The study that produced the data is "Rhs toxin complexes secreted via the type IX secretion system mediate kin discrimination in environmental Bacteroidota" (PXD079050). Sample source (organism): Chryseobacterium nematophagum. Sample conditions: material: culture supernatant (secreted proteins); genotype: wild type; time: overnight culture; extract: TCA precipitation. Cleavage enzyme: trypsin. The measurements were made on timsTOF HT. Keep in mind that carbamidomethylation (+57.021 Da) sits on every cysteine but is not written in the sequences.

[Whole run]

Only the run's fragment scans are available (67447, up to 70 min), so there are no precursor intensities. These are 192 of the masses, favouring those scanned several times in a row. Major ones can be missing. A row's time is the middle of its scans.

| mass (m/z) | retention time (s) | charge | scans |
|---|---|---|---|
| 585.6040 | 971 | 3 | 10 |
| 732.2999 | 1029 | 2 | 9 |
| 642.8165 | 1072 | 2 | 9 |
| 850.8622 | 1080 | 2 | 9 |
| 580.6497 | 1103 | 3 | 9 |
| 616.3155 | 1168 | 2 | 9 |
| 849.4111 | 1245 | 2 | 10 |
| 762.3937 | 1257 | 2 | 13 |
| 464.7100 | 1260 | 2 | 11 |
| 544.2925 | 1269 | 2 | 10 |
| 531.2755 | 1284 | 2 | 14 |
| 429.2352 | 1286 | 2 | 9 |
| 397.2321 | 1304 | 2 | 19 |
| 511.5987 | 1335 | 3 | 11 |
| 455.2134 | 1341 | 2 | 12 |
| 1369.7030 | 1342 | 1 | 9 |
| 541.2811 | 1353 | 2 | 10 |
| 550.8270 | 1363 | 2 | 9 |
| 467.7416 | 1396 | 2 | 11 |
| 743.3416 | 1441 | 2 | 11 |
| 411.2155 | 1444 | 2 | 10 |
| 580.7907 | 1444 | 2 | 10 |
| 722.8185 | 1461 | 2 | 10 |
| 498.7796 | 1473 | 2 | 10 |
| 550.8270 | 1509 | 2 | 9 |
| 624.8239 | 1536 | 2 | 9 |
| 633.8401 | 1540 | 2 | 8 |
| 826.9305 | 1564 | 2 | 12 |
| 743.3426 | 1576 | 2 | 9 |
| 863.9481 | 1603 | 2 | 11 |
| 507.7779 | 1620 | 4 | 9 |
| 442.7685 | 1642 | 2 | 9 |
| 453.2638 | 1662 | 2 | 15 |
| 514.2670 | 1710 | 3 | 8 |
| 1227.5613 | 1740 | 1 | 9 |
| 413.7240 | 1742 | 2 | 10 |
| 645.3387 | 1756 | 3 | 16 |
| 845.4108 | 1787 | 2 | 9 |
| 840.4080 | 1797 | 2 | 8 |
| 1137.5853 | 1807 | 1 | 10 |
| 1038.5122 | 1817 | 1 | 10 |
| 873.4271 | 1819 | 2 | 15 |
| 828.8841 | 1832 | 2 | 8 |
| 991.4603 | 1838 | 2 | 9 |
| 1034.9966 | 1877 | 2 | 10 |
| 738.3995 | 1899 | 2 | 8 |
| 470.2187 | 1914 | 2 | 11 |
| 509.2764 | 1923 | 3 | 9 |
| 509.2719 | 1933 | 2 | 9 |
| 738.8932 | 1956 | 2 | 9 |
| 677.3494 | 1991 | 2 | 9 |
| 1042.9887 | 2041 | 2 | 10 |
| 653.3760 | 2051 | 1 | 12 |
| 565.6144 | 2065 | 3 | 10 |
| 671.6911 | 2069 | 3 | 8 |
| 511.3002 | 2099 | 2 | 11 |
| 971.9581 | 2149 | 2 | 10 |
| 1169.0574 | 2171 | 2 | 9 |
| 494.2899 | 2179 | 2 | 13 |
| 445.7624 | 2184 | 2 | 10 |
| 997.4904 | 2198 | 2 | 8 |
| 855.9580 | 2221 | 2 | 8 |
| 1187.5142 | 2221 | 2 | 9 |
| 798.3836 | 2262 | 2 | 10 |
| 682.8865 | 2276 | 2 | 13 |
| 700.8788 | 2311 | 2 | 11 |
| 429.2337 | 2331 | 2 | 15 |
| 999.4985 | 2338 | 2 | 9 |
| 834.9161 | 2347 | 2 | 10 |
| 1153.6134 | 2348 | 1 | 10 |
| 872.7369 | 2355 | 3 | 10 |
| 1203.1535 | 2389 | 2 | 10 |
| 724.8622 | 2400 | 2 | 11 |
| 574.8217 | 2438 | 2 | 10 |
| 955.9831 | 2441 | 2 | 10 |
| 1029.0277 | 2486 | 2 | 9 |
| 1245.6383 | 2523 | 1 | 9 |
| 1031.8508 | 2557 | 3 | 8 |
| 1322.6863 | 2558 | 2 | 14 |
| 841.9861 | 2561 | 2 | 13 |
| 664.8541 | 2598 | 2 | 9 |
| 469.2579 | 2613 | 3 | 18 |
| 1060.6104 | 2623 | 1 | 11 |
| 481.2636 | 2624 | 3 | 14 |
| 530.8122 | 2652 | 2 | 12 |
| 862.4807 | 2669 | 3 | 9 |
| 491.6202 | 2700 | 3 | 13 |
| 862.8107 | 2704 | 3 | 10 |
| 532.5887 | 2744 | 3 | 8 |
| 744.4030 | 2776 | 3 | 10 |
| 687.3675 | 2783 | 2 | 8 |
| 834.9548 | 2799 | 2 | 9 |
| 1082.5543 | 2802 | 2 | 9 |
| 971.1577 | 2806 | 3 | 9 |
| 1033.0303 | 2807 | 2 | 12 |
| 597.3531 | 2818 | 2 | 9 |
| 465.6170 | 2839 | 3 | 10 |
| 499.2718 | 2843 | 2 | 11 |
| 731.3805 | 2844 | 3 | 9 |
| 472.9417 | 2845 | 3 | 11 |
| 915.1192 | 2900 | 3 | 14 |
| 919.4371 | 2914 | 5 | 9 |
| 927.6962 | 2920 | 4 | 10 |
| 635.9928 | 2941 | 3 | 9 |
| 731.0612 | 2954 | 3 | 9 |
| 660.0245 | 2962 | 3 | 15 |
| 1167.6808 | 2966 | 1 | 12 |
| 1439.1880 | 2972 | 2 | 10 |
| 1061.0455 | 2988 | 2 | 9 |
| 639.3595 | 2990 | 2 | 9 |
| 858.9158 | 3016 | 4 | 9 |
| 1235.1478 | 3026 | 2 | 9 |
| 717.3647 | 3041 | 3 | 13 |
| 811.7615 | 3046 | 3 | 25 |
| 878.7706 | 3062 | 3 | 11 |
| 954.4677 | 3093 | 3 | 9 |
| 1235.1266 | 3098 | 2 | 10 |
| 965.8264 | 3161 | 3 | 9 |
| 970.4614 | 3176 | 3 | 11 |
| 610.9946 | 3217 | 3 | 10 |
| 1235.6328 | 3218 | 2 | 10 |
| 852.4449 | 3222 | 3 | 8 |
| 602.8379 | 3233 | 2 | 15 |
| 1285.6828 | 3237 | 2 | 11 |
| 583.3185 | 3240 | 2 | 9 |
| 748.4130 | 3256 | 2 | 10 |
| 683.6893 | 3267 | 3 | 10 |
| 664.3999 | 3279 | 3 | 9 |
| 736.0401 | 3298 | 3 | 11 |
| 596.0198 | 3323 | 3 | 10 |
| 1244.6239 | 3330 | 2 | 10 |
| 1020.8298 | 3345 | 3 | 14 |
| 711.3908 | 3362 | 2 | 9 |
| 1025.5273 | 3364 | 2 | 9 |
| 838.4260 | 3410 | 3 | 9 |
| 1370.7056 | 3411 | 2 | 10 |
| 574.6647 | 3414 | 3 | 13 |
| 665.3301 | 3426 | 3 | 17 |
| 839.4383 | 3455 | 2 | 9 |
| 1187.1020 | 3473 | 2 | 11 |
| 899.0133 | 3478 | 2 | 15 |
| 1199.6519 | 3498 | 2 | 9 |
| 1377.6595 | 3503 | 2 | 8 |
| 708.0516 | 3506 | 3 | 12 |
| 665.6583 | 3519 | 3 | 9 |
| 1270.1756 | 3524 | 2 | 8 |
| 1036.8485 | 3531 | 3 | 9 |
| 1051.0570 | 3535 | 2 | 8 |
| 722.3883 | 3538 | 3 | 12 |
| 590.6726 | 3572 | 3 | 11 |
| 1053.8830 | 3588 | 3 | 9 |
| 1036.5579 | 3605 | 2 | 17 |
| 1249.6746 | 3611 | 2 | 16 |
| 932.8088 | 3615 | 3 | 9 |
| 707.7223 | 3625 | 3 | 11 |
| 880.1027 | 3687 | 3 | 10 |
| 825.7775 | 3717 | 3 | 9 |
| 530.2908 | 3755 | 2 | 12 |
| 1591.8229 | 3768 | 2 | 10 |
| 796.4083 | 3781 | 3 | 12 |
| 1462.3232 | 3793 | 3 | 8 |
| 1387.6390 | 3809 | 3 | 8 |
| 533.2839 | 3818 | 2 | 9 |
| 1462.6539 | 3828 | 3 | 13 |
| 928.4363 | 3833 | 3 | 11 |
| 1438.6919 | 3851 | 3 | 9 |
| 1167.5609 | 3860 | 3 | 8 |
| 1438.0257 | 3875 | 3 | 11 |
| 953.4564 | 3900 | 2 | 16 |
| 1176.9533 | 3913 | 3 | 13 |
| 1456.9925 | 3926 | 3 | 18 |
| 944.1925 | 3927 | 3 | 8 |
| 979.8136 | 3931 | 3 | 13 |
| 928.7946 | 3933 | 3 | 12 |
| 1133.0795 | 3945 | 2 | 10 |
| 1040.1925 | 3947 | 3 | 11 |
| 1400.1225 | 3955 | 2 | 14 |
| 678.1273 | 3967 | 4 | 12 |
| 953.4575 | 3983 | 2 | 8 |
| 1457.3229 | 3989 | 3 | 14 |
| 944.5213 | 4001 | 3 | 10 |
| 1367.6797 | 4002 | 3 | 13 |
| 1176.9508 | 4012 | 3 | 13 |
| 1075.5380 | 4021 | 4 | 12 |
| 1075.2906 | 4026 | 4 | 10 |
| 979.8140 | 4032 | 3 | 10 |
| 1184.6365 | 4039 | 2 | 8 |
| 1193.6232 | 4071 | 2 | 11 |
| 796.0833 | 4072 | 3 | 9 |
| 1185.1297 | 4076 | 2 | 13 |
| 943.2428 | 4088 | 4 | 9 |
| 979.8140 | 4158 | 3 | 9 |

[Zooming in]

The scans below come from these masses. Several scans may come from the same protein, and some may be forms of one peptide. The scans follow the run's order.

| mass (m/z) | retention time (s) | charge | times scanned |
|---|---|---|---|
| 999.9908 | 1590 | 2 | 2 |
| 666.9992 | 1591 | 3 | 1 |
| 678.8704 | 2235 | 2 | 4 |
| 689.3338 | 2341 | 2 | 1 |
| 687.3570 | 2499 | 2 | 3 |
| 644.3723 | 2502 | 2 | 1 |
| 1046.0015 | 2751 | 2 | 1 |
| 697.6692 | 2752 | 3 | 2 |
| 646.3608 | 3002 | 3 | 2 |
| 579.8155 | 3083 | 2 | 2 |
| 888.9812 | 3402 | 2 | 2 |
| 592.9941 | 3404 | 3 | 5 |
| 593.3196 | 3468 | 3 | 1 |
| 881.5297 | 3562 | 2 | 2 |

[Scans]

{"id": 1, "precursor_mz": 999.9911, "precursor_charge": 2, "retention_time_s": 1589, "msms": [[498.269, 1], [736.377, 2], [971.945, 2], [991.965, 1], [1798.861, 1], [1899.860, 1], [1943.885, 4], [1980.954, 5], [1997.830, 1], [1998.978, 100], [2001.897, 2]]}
Possible sequences: {"VTGHINNPNGTVNTSFNGR": "possible, 60%"}
Protein: Gingipain domain-containing protein (D1632_07895, A0A3M7L9W7), if the peptide is right
Peaks accounted for:
  1798.861 y17
  736.377 b7
  1998.978 parent

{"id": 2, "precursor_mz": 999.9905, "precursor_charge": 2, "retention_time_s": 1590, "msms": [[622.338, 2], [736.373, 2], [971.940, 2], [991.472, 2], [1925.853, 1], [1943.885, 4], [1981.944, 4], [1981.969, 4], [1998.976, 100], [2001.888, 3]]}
Possible sequences: {"VTGHINNPNGTVNTSFNGR": "possible, 60%"}
Protein: Gingipain domain-containing protein (D1632_07895, A0A3M7L9W7), if the peptide is right
Peaks accounted for:
  622.338 b6
  736.373 b7
  991.472 parent-NH3^2
  1998.976 parent

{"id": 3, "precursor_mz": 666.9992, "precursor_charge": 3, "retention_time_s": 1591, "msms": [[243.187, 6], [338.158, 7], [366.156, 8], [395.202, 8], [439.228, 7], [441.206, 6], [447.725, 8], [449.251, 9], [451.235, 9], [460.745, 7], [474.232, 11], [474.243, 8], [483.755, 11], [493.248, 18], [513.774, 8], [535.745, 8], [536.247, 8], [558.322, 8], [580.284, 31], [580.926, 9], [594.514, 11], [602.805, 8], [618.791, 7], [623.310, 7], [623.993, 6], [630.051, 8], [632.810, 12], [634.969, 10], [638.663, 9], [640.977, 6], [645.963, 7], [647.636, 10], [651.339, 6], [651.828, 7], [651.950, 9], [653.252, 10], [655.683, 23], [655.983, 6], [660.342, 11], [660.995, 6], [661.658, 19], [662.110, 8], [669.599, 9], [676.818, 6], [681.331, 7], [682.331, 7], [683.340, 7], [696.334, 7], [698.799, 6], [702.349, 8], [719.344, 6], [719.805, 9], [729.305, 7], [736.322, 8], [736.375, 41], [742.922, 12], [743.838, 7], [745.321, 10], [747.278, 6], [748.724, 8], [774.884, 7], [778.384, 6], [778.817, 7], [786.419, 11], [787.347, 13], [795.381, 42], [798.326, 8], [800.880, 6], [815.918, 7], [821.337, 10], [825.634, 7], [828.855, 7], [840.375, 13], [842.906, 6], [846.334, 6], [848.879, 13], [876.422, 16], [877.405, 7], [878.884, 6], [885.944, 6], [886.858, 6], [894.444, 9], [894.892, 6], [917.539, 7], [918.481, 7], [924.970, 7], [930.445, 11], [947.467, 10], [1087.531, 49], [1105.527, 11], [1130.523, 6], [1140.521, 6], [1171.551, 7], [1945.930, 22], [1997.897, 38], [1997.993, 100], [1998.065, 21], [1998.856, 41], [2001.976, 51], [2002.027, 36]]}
Possible sequences: {"VTGHINNPNGTVNTSFNGR": "probable, 90%"}
Protein: Gingipain domain-containing protein (D1632_07895, A0A3M7L9W7)
Peaks accounted for:
  493.248 y4
  580.284 y5
  681.331 y6
  795.381 y7
  894.444 y8
  447.725 y8^2
  395.202 b4
  736.375 b7
  947.467 b9
  474.243 b9^2
  1105.527 b11
  602.805 b12^2
  876.422 y8-H2O
  877.405 y8-NH3
  623.310 y12-H2O^2
  719.344 b7-NH3
  930.445 b9-NH3
  1087.531 b11-H2O
  660.995 parent-H2O^3
  439.228 int INNP

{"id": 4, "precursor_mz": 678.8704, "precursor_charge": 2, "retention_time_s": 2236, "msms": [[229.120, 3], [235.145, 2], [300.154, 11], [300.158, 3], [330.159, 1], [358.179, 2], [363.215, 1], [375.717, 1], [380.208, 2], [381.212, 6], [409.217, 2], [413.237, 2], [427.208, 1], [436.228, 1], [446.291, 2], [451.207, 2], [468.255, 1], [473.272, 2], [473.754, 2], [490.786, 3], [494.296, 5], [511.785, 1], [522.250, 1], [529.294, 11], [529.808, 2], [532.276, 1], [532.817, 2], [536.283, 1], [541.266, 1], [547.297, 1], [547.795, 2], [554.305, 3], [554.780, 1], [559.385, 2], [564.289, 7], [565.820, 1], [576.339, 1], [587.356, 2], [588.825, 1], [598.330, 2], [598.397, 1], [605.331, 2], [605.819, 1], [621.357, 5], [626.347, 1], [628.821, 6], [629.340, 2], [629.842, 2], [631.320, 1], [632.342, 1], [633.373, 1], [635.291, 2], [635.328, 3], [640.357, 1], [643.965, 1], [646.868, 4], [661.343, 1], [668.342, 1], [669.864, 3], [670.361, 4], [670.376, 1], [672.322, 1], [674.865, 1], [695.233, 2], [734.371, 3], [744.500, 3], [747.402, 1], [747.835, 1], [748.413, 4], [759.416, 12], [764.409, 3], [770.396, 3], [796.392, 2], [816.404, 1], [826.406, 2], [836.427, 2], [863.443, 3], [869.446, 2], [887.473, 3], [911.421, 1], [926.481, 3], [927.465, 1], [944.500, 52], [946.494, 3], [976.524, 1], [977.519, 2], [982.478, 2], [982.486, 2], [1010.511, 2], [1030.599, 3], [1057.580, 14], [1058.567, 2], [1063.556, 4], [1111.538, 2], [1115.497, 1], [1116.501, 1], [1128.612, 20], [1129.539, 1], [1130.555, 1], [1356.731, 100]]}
Possible sequences: {"N(deam)LAIGQHQLSFK": "confident, 99%"}
Protein: Gingipain domain-containing protein (D1632_07895, A0A3M7L9W7)
Peaks accounted for:
  381.212 y3
  494.296 y4
  759.416 y6
  380.208 y6^2
  887.473 y7
  944.500 y8
  1057.580 y9
  529.294 y9^2
  1128.612 y10
  621.357 y11^2
  229.120 b2
  300.154 b3
  413.237 b4
  598.330 b6
  863.443 b8
  976.524 b9
  1063.556 b10
  532.276 b10^2
  605.819 b11^2
  605.331 y5-NH3
  869.446 y7-H2O
  926.481 y8-H2O
  927.465 y8-NH3
  669.864 parent-H2O^2
  670.361 parent-NH3^2
  1356.731 parent
  436.228 int IGQH
  451.207 int GQHQ

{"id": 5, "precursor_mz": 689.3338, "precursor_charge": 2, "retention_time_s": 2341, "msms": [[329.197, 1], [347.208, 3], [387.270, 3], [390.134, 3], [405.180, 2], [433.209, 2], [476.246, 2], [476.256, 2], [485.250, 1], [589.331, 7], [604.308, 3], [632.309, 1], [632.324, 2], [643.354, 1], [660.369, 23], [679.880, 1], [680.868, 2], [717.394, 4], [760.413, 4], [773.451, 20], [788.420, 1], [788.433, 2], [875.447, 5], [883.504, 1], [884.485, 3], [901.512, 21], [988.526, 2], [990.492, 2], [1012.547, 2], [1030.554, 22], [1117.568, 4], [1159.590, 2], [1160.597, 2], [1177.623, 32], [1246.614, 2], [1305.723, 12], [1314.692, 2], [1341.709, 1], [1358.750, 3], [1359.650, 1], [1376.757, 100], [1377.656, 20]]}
Possible sequences: {"MEEIDKFYFR": "probable, 90%"}
Protein: Uncharacterized protein (D1632_07225, A0A3M7LBJ9)
Peaks accounted for:
  485.250 y3
  632.324 y4
  760.413 y5
  875.447 y6
  988.526 y7
  1117.568 y8
  1246.614 y9
  390.134 b3
  1377.656 parent
Probable co-eluting peptide: AKFEQLASDLVR/2 at m/z 688.89, with b3 347.208, y3 387.270, y5 589.331, b5 604.308, y6 660.369, b6 717.394, y7 773.451, b7 788.433, y8 901.512, b9 990.492, y9 1030.554, y10 1177.623, y11 1305.723

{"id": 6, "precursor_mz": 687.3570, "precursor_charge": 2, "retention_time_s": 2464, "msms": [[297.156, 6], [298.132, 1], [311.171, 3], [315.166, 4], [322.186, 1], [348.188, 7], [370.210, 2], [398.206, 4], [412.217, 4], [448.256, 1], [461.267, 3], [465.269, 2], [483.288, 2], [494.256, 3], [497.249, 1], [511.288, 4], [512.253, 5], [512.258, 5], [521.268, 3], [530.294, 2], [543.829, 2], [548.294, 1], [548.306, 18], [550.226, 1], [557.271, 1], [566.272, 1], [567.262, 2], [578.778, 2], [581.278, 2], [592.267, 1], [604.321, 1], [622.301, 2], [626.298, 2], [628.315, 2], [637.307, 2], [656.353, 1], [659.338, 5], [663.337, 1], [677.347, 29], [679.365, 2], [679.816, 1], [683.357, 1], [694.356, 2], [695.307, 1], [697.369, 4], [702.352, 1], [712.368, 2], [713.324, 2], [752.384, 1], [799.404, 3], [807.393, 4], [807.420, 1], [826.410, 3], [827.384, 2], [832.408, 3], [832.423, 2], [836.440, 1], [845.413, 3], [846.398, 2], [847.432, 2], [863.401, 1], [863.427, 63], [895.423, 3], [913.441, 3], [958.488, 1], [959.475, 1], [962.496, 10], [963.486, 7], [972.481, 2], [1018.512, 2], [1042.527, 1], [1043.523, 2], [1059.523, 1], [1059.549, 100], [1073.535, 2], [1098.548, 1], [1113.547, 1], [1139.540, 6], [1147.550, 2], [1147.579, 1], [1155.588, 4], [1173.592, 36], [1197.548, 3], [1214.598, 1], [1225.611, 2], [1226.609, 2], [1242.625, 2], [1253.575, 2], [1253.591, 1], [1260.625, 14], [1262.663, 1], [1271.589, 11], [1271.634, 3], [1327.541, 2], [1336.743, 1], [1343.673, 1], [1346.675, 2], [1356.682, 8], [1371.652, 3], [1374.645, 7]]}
Possible sequences: {"ISNPVWESISNK": "confident, 99%"}
Protein: Gingipain domain-containing protein (D1632_07895, A0A3M7L9W7)
Peaks accounted for:
  348.188 y3
  548.306 y5
  677.347 y6
  863.427 y7
  962.496 y8
  1059.549 y9
  1173.592 y10
  1260.625 y11
  315.166 b3
  412.217 b4
  511.288 b5
  697.369 b6
  826.410 b7
  913.441 b8
  530.294 y5-H2O
  659.338 y6-H2O
  845.413 y7-H2O
  846.398 y7-NH3
  1042.527 y9-NH3
  521.268 y9-H2O^2
  1155.588 y10-H2O
  622.301 y11-NH3^2
  297.156 b3-H2O
  311.171 int NPV
  398.206 int SNPV
  497.249 int NPVW
  512.253 int PVWE
  712.368 int PVWESI

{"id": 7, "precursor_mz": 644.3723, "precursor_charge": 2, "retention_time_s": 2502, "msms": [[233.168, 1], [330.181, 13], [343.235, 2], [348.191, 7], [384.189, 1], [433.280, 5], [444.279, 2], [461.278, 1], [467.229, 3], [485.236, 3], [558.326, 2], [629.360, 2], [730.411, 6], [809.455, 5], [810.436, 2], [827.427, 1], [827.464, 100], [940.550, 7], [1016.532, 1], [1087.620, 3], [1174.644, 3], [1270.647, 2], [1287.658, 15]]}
Possible sequences: {"ISFIPTANTPVK": "confident, 99%"}
Protein: Uncharacterized protein (D1632_07225, A0A3M7LBJ9)
Peaks accounted for:
  343.235 y3
  444.279 y4
  629.360 y6
  827.464 y8
  940.550 y9
  1087.620 y10
  1174.644 y11
  348.191 b3
  461.278 b4
  558.326 b5
  730.411 b7
  809.455 y8-H2O
  810.436 y8-NH3
  330.181 b3-H2O
  827.427 b8-NH3
  433.280 a4
  384.189 int PTAN
  485.236 int PTANT

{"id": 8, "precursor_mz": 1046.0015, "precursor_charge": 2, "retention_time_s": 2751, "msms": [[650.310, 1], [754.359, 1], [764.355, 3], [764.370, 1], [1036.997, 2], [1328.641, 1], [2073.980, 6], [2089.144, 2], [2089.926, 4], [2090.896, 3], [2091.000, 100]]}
Possible sequences: {"GKDVSYNPDTFIYEIDSK": "possible, 60%"}
Protein: Uncharacterized protein (D1632_07225, A0A3M7LBJ9), if the peptide is right
Peaks accounted for:
  754.359 y6
  650.310 b6
  764.355 b7
  1036.997 parent-H2O^2
  2091.000 parent

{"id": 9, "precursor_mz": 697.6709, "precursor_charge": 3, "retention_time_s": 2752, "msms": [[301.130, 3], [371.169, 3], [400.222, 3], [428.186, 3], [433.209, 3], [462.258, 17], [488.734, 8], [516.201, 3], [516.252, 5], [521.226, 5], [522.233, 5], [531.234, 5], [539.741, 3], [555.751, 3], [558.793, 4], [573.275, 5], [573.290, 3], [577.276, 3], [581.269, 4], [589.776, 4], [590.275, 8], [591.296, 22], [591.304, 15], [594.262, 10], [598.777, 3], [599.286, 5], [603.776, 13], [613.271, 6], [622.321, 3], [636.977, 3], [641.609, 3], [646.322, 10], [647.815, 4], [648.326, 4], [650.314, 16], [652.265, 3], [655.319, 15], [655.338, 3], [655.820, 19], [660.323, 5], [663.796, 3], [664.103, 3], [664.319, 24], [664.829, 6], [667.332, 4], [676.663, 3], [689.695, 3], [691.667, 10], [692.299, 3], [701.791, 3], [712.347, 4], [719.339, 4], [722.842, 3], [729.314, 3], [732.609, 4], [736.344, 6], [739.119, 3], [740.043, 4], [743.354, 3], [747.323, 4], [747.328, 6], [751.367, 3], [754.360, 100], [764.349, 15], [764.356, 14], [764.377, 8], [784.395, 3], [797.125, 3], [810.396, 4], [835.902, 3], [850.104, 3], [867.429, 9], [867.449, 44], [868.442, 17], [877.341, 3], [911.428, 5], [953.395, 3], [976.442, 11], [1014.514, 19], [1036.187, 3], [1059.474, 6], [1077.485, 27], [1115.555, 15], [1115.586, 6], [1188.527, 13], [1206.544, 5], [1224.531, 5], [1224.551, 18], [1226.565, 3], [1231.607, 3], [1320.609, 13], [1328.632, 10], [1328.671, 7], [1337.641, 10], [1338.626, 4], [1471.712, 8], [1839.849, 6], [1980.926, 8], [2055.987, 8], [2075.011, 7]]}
Possible sequences: {"GKDVSYNPDTFIYEIDSK": "confident, 99%"}
Protein: Uncharacterized protein (D1632_07225, A0A3M7LBJ9)
Peaks accounted for:
  462.258 y4
  591.296 y5
  754.360 y6
  867.449 y7
  1014.514 y8
  1115.555 y9
  664.319 y11^2
  400.222 b4
  650.314 b6
  764.356 b7
  976.442 b9
  1077.485 b10
  1224.551 b11
  1337.641 b12
  573.290 y5-H2O
  736.344 y6-H2O
  655.319 y11-H2O^2
  655.820 y11-NH3^2
  712.347 y12-H2O^2
  747.328 b7-NH3
  1059.474 b10-H2O
  1206.544 b11-H2O
  603.776 b11-H2O^2
  1320.609 b12-NH3
  660.323 b12-H2O^2
  1839.849 b16-H2O
  622.321 a6
  691.667 parent-H2O^3
  521.226 int YEID

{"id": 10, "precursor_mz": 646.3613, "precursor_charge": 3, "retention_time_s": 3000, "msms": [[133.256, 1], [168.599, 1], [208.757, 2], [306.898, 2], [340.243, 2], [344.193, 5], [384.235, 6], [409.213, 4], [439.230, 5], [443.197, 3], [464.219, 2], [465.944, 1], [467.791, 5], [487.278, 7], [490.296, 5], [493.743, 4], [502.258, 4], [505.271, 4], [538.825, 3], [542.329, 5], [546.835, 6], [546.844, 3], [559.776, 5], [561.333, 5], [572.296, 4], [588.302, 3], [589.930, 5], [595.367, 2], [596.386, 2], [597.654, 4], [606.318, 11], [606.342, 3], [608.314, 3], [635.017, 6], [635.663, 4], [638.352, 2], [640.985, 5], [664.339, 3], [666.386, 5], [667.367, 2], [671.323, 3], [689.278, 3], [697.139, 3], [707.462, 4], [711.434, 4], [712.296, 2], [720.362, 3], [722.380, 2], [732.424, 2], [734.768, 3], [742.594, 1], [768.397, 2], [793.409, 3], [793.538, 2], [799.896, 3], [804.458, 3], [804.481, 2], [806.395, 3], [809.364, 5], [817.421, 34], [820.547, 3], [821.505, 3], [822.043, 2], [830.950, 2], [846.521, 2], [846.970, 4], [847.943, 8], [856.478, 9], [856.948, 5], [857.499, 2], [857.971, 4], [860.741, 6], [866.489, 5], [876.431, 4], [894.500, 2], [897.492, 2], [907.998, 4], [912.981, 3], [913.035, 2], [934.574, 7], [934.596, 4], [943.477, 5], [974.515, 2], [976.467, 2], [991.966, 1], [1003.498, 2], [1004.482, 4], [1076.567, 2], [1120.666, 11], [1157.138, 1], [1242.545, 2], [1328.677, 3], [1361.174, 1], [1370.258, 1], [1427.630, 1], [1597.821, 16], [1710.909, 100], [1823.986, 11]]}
Possible sequences: {"LIINRPLNWPNPFTNK": "confident, 99%"}
Protein: Gingipain domain-containing protein (D1632_07895, A0A3M7L9W7)
Peaks accounted for:
  606.318 y5
  720.362 y6
  817.421 y7
  409.213 y7^2
  1003.498 y8
  502.258 y8^2
  664.339 y11^2
  1597.821 y13
  1710.909 y14
  1823.986 y15
  707.462 b6
  820.547 b7
  934.574 b8
  467.791 b8^2
  1120.666 b9
  666.386 b11^2
  344.193 y3-H2O
  493.743 y8-NH3^2
  384.235 int INR
  608.314 int PLNWP

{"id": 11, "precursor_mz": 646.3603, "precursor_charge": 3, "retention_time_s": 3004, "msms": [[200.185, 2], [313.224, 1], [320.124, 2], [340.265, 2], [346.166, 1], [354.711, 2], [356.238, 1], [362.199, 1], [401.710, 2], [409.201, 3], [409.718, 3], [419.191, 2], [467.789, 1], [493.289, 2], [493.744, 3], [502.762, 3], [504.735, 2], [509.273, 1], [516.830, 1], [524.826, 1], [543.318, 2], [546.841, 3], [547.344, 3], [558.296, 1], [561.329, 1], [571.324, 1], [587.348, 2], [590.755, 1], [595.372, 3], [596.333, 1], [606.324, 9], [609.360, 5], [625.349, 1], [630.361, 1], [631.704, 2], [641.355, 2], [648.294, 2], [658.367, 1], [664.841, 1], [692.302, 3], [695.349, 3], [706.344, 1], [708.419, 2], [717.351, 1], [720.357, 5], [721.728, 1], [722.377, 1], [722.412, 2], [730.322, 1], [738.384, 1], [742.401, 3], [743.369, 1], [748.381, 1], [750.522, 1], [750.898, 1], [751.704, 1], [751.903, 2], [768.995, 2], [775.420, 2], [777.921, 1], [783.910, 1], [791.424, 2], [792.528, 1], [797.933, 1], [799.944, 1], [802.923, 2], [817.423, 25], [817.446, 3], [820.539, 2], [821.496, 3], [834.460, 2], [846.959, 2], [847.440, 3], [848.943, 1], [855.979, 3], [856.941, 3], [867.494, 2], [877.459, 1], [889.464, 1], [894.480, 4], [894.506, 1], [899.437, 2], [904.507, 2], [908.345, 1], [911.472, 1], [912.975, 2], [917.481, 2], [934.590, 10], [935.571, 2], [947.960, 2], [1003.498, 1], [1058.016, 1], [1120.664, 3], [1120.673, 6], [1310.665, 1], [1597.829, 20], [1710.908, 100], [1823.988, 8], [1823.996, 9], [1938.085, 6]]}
Same precursor as scan 10 and at about the same time. The peaks in common include scan 10's b9, y5, y6, y7, y8, y13, y14 and y15.
Possible sequences: {"LIINRPLNWPNPFTNK": "confident, 99%"}
Protein: Gingipain domain-containing protein (D1632_07895, A0A3M7L9W7)
Peaks accounted for:
  362.199 y3
  509.273 y4
  606.324 y5
  720.357 y6
  817.423 y7
  1003.498 y8
  742.401 y12^2
  1597.829 y13
  1710.908 y14
  1823.988 y15
  340.265 b3
  820.539 b7
  934.590 b8
  467.789 b8^2
  1120.664 b9
  609.360 b10^2
  493.744 y8-NH3^2
  1310.665 y11-NH3
  846.959 y14-H2O^2
  847.440 y14-NH3^2

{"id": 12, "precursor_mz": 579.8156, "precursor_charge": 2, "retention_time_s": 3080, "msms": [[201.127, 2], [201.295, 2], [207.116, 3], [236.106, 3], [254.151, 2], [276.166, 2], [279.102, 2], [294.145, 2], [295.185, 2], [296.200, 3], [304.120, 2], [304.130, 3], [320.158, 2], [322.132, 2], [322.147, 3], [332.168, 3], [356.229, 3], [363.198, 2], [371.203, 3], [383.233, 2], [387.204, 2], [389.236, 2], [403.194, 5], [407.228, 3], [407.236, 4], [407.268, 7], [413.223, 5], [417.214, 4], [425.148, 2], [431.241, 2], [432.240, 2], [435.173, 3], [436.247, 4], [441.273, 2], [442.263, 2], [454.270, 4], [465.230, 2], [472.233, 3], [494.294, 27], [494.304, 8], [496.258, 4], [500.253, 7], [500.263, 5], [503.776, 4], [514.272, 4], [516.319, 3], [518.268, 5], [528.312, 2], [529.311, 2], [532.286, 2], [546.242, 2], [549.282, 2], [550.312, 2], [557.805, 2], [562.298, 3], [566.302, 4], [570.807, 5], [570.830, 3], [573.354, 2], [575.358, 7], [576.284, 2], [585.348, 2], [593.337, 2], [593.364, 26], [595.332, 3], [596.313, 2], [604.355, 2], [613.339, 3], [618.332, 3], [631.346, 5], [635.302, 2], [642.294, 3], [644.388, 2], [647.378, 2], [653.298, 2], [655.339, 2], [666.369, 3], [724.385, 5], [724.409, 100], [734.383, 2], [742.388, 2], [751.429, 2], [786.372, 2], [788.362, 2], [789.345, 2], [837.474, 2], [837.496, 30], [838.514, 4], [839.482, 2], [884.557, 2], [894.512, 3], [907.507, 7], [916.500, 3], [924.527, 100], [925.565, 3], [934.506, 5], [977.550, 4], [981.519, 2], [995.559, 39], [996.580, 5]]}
Possible sequences: {"YASIMVSLFK": "confident, 99%"}
Protein: Gingipain domain-containing protein (D1632_07895, A0A3M7L9W7)
Peaks accounted for:
  407.268 y3
  494.294 y4
  593.364 y5
  724.409 y6
  837.496 y7
  924.527 y8
  995.559 y9
  575.358 y5-H2O
  907.507 y8-NH3
  977.550 y9-H2O
  304.130 b3-H2O
  417.214 b4-H2O
  207.116 a2
  294.145 a3
  570.807 parent-H2O^2
  332.168 int SIM

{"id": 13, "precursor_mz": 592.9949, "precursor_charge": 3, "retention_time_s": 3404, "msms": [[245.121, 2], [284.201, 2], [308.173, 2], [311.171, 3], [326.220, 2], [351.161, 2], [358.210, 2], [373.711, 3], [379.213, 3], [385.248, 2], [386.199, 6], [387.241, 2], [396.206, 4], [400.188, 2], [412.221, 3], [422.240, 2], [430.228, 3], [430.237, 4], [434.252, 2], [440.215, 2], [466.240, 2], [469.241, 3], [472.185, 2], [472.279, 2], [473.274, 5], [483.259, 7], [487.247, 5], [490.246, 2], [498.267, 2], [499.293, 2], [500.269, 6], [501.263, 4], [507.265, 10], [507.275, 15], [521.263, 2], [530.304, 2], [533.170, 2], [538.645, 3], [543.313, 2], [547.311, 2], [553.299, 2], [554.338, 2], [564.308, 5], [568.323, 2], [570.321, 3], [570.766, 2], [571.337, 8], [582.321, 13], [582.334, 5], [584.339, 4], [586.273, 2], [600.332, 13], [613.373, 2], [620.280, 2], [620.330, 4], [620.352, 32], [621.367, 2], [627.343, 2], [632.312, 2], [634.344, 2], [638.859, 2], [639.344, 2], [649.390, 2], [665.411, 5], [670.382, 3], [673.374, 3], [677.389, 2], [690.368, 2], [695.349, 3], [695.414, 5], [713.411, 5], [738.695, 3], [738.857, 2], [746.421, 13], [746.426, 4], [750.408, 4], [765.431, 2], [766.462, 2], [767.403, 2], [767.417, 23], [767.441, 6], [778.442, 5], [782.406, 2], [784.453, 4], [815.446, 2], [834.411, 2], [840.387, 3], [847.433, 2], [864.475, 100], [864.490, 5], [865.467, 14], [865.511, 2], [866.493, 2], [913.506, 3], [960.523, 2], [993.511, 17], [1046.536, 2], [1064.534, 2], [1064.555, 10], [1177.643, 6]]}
Possible sequences: {"TISQAVIAEPFLQGFR": "confident, 99%"}
Protein: Gingipain domain-containing protein (D1632_07895, A0A3M7L9W7)
Peaks accounted for:
  379.213 y3
  507.265 y4
  620.352 y5
  767.417 y6
  864.475 y7
  993.511 y8
  1064.555 y9
  1177.643 y10
  638.859 y11^2
  430.228 b4
  501.263 b5
  600.332 b6
  713.411 b7
  784.453 b8
  913.506 b9
  490.246 y4-NH3
  847.433 y7-NH3
  1046.536 y9-H2O
  412.221 b4-H2O
  483.259 b5-H2O
  582.321 b6-H2O
  695.414 b7-H2O
  767.441 b8-NH3
  358.210 int PFL
  386.199 int SQAV

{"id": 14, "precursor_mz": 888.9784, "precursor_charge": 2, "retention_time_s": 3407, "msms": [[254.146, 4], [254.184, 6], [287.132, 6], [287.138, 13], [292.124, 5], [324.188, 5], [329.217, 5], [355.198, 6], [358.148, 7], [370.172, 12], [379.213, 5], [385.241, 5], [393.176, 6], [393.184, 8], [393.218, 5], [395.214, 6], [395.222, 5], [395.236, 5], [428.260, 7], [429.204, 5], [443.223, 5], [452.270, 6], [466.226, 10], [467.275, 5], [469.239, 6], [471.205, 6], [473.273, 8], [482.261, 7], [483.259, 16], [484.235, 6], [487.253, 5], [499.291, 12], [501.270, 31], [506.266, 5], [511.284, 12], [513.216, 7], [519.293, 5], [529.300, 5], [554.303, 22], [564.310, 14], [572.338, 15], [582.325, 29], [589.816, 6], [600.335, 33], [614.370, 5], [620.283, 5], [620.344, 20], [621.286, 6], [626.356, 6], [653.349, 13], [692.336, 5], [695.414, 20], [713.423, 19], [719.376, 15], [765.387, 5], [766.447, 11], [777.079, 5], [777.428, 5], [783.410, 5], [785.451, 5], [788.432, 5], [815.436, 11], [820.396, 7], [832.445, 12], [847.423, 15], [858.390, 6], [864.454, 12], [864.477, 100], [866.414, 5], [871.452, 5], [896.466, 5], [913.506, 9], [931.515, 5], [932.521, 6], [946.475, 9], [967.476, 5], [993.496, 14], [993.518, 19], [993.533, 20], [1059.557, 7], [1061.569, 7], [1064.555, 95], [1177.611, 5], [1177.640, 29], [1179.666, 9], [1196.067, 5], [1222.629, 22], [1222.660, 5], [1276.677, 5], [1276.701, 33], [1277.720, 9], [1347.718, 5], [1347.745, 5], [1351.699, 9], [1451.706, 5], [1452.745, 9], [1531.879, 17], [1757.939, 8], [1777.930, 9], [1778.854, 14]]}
Same neutral mass as scan 13, in a different charge state and at about the same time. The peaks in common include scan 13's b7, b9, y3, y5, y7, y8, y9 and y10.
Possible sequences: {"TISQAVIAEPFLQGFR": "probable, 90%"}
Protein: Gingipain domain-containing protein (D1632_07895, A0A3M7L9W7)
Peaks accounted for:
  379.213 y3
  620.344 y5
  864.477 y7
  993.518 y8
  1064.555 y9
  1177.640 y10
  1276.701 y11
  1347.745 y12
  501.270 b5
  600.335 b6
  713.423 b7
  913.506 b9
  483.259 b5-H2O
  484.235 b5-NH3
  582.325 b6-H2O
  695.414 b7-H2O
  766.447 b8-H2O
  896.466 b9-NH3
  473.273 a5
  572.338 a6
  287.138 int SQA

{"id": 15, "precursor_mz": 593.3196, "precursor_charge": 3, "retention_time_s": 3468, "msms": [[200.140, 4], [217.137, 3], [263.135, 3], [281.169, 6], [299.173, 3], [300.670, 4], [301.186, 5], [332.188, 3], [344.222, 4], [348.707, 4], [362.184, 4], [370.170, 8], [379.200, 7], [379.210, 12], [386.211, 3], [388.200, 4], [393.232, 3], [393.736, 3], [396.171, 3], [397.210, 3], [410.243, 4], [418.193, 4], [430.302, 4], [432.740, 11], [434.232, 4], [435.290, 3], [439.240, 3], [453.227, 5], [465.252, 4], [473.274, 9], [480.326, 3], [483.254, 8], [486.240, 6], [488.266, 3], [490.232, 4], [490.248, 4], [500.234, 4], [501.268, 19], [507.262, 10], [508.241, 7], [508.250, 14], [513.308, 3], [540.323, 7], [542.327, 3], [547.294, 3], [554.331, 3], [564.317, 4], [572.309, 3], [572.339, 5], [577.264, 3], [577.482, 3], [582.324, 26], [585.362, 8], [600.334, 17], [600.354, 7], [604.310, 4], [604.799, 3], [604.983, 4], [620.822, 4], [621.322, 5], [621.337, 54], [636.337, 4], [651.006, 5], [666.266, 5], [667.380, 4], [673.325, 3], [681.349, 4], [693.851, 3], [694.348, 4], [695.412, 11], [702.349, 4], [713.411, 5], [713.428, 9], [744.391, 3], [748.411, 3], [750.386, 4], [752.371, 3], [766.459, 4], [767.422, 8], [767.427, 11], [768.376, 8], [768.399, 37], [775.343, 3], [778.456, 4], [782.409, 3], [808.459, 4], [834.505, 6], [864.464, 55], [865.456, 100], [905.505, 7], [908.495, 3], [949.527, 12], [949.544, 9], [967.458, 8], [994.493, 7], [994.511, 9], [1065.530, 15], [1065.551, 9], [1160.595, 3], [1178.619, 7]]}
Against scan 13, this peptide measures about 0.97 Da heavier. Shared peaks include scan 13's b5, b6, b7 and y3. Shifted by that mass: that scan's y4 to 508.250, y5 to 621.337, y6 to 768.399, y7 to 865.456, y8 to 994.493.
Possible sequences: {"TISQAVIAEPFLQ(deam)GFR": "confident, 99%"}
Protein: Gingipain domain-containing protein (D1632_07895, A0A3M7L9W7)
Peaks accounted for:
  379.210 y3
  508.250 y4
  621.337 y5
  768.399 y6
  865.456 y7
  994.493 y8
  1065.530 y9
  1178.619 y10
  782.409 y14^2
  501.268 b5
  600.334 b6
  713.411 b7
  362.184 y3-NH3
  604.310 y5-NH3
  1160.595 y10-H2O
  483.254 b5-H2O
  582.324 b6-H2O
  695.412 b7-H2O
  766.459 b8-H2O
  767.427 b8-NH3
  473.274 a5
  572.339 a6
  299.173 int QAV

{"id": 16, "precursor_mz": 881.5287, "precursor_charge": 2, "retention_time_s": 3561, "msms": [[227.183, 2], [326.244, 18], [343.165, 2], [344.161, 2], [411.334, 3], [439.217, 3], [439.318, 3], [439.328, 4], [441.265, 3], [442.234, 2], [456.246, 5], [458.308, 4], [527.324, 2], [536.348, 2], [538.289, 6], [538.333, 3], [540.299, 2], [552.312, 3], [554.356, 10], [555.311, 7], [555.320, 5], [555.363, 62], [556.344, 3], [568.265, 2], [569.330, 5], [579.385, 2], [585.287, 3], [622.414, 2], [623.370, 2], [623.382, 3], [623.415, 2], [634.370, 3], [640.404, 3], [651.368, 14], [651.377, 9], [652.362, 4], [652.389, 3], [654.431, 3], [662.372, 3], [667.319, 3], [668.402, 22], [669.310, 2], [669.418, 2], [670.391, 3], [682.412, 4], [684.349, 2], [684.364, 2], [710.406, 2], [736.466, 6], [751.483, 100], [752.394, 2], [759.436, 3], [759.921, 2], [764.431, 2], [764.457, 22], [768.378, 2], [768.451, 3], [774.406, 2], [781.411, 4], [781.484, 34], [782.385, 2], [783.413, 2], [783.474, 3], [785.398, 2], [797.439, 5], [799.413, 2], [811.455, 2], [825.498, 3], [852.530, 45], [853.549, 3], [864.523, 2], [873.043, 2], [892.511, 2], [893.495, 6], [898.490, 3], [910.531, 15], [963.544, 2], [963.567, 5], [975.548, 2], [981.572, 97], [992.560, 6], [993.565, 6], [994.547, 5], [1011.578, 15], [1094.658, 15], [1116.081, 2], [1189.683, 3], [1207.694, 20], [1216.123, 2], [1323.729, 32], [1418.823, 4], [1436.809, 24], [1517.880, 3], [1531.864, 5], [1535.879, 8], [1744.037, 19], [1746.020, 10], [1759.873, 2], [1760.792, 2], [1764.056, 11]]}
Possible sequences: {"LLVIDNIETPVPGLIR": "confident, 99%"}
Protein: Gingipain domain-containing protein (D1632_07895, A0A3M7L9W7)
Peaks accounted for:
  458.308 y4
  555.363 y5
  654.431 y6
  751.483 y7
  852.530 y8
  981.572 y9
  1094.658 y10
  1323.729 y12
  662.372 y12^2
  1436.809 y13
  1535.879 y14
  768.451 y14^2
  326.244 b3
  439.328 b4
  554.356 b5
  668.402 b6
  781.484 b7
  910.531 b8
  1011.578 b9
  1207.694 b11
  538.333 y5-NH3
  963.567 y9-H2O
  1517.880 y14-H2O
  759.436 y14-H2O^2
  536.348 b5-H2O
  651.368 b6-NH3
  764.457 b7-NH3
  892.511 b8-H2O
  893.495 b8-NH3
  993.565 b9-H2O
  994.547 b9-NH3
  1189.683 b11-H2O
  411.334 a4
  640.404 a6
  442.234 int VIDN
  456.246 int IDNI

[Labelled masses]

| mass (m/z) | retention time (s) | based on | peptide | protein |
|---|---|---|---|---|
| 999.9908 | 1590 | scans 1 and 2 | VTGHINNPNGTVNTSFNGR (uncertain) | Gingipain domain-containing protein (A0A3M7L9W7), if the peptide is right |
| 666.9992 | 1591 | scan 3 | VTGHINNPNGTVNTSFNGR | Gingipain domain-containing protein (A0A3M7L9W7) |
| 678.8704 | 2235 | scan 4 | N(deam)LAIGQHQLSFK | Gingipain domain-containing protein (A0A3M7L9W7) |
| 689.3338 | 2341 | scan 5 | MEEIDKFYFR | Uncharacterized protein (A0A3M7LBJ9) |
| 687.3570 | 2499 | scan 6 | ISNPVWESISNK | Gingipain domain-containing protein (A0A3M7L9W7) |
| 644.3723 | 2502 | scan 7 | ISFIPTANTPVK | Uncharacterized protein (A0A3M7LBJ9) |
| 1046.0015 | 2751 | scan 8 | GKDVSYNPDTFIYEIDSK (uncertain) | Uncharacterized protein (A0A3M7LBJ9), if the peptide is right |
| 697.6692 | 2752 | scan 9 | GKDVSYNPDTFIYEIDSK | Uncharacterized protein (A0A3M7LBJ9) |
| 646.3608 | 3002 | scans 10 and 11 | LIINRPLNWPNPFTNK | Gingipain domain-containing protein (A0A3M7L9W7) |
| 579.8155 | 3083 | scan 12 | YASIMVSLFK | Gingipain domain-containing protein (A0A3M7L9W7) |
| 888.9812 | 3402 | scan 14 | TISQAVIAEPFLQGFR | Gingipain domain-containing protein (A0A3M7L9W7) |
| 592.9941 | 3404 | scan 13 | TISQAVIAEPFLQGFR | Gingipain domain-containing protein (A0A3M7L9W7) |
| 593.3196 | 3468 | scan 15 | TISQAVIAEPFLQ(deam)GFR | Gingipain domain-containing protein (A0A3M7L9W7) |
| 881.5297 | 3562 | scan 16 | LLVIDNIETPVPGLIR | Gingipain domain-containing protein (A0A3M7L9W7) |

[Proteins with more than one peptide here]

- Scans 3, 4, 6, 10, 11, 12, 13, 14, 15 and 16: 7 peptides of Gingipain domain-containing protein (D1632_07895, A0A3M7L9W7). These scans cover residues 71-82, 110-119, 935-950, 957-975, 1161-1172, 1197-1212 and 1241-1256 of its 1307 residues. Scans 1 and 2 may belong here too.
- Scans 5, 7 and 9: 3 peptides of Uncharacterized protein (D1632_07225, A0A3M7LBJ9). These scans cover residues 89-100, 104-121 and 153-162 of its 325 residues. Scan 8 may belong here too.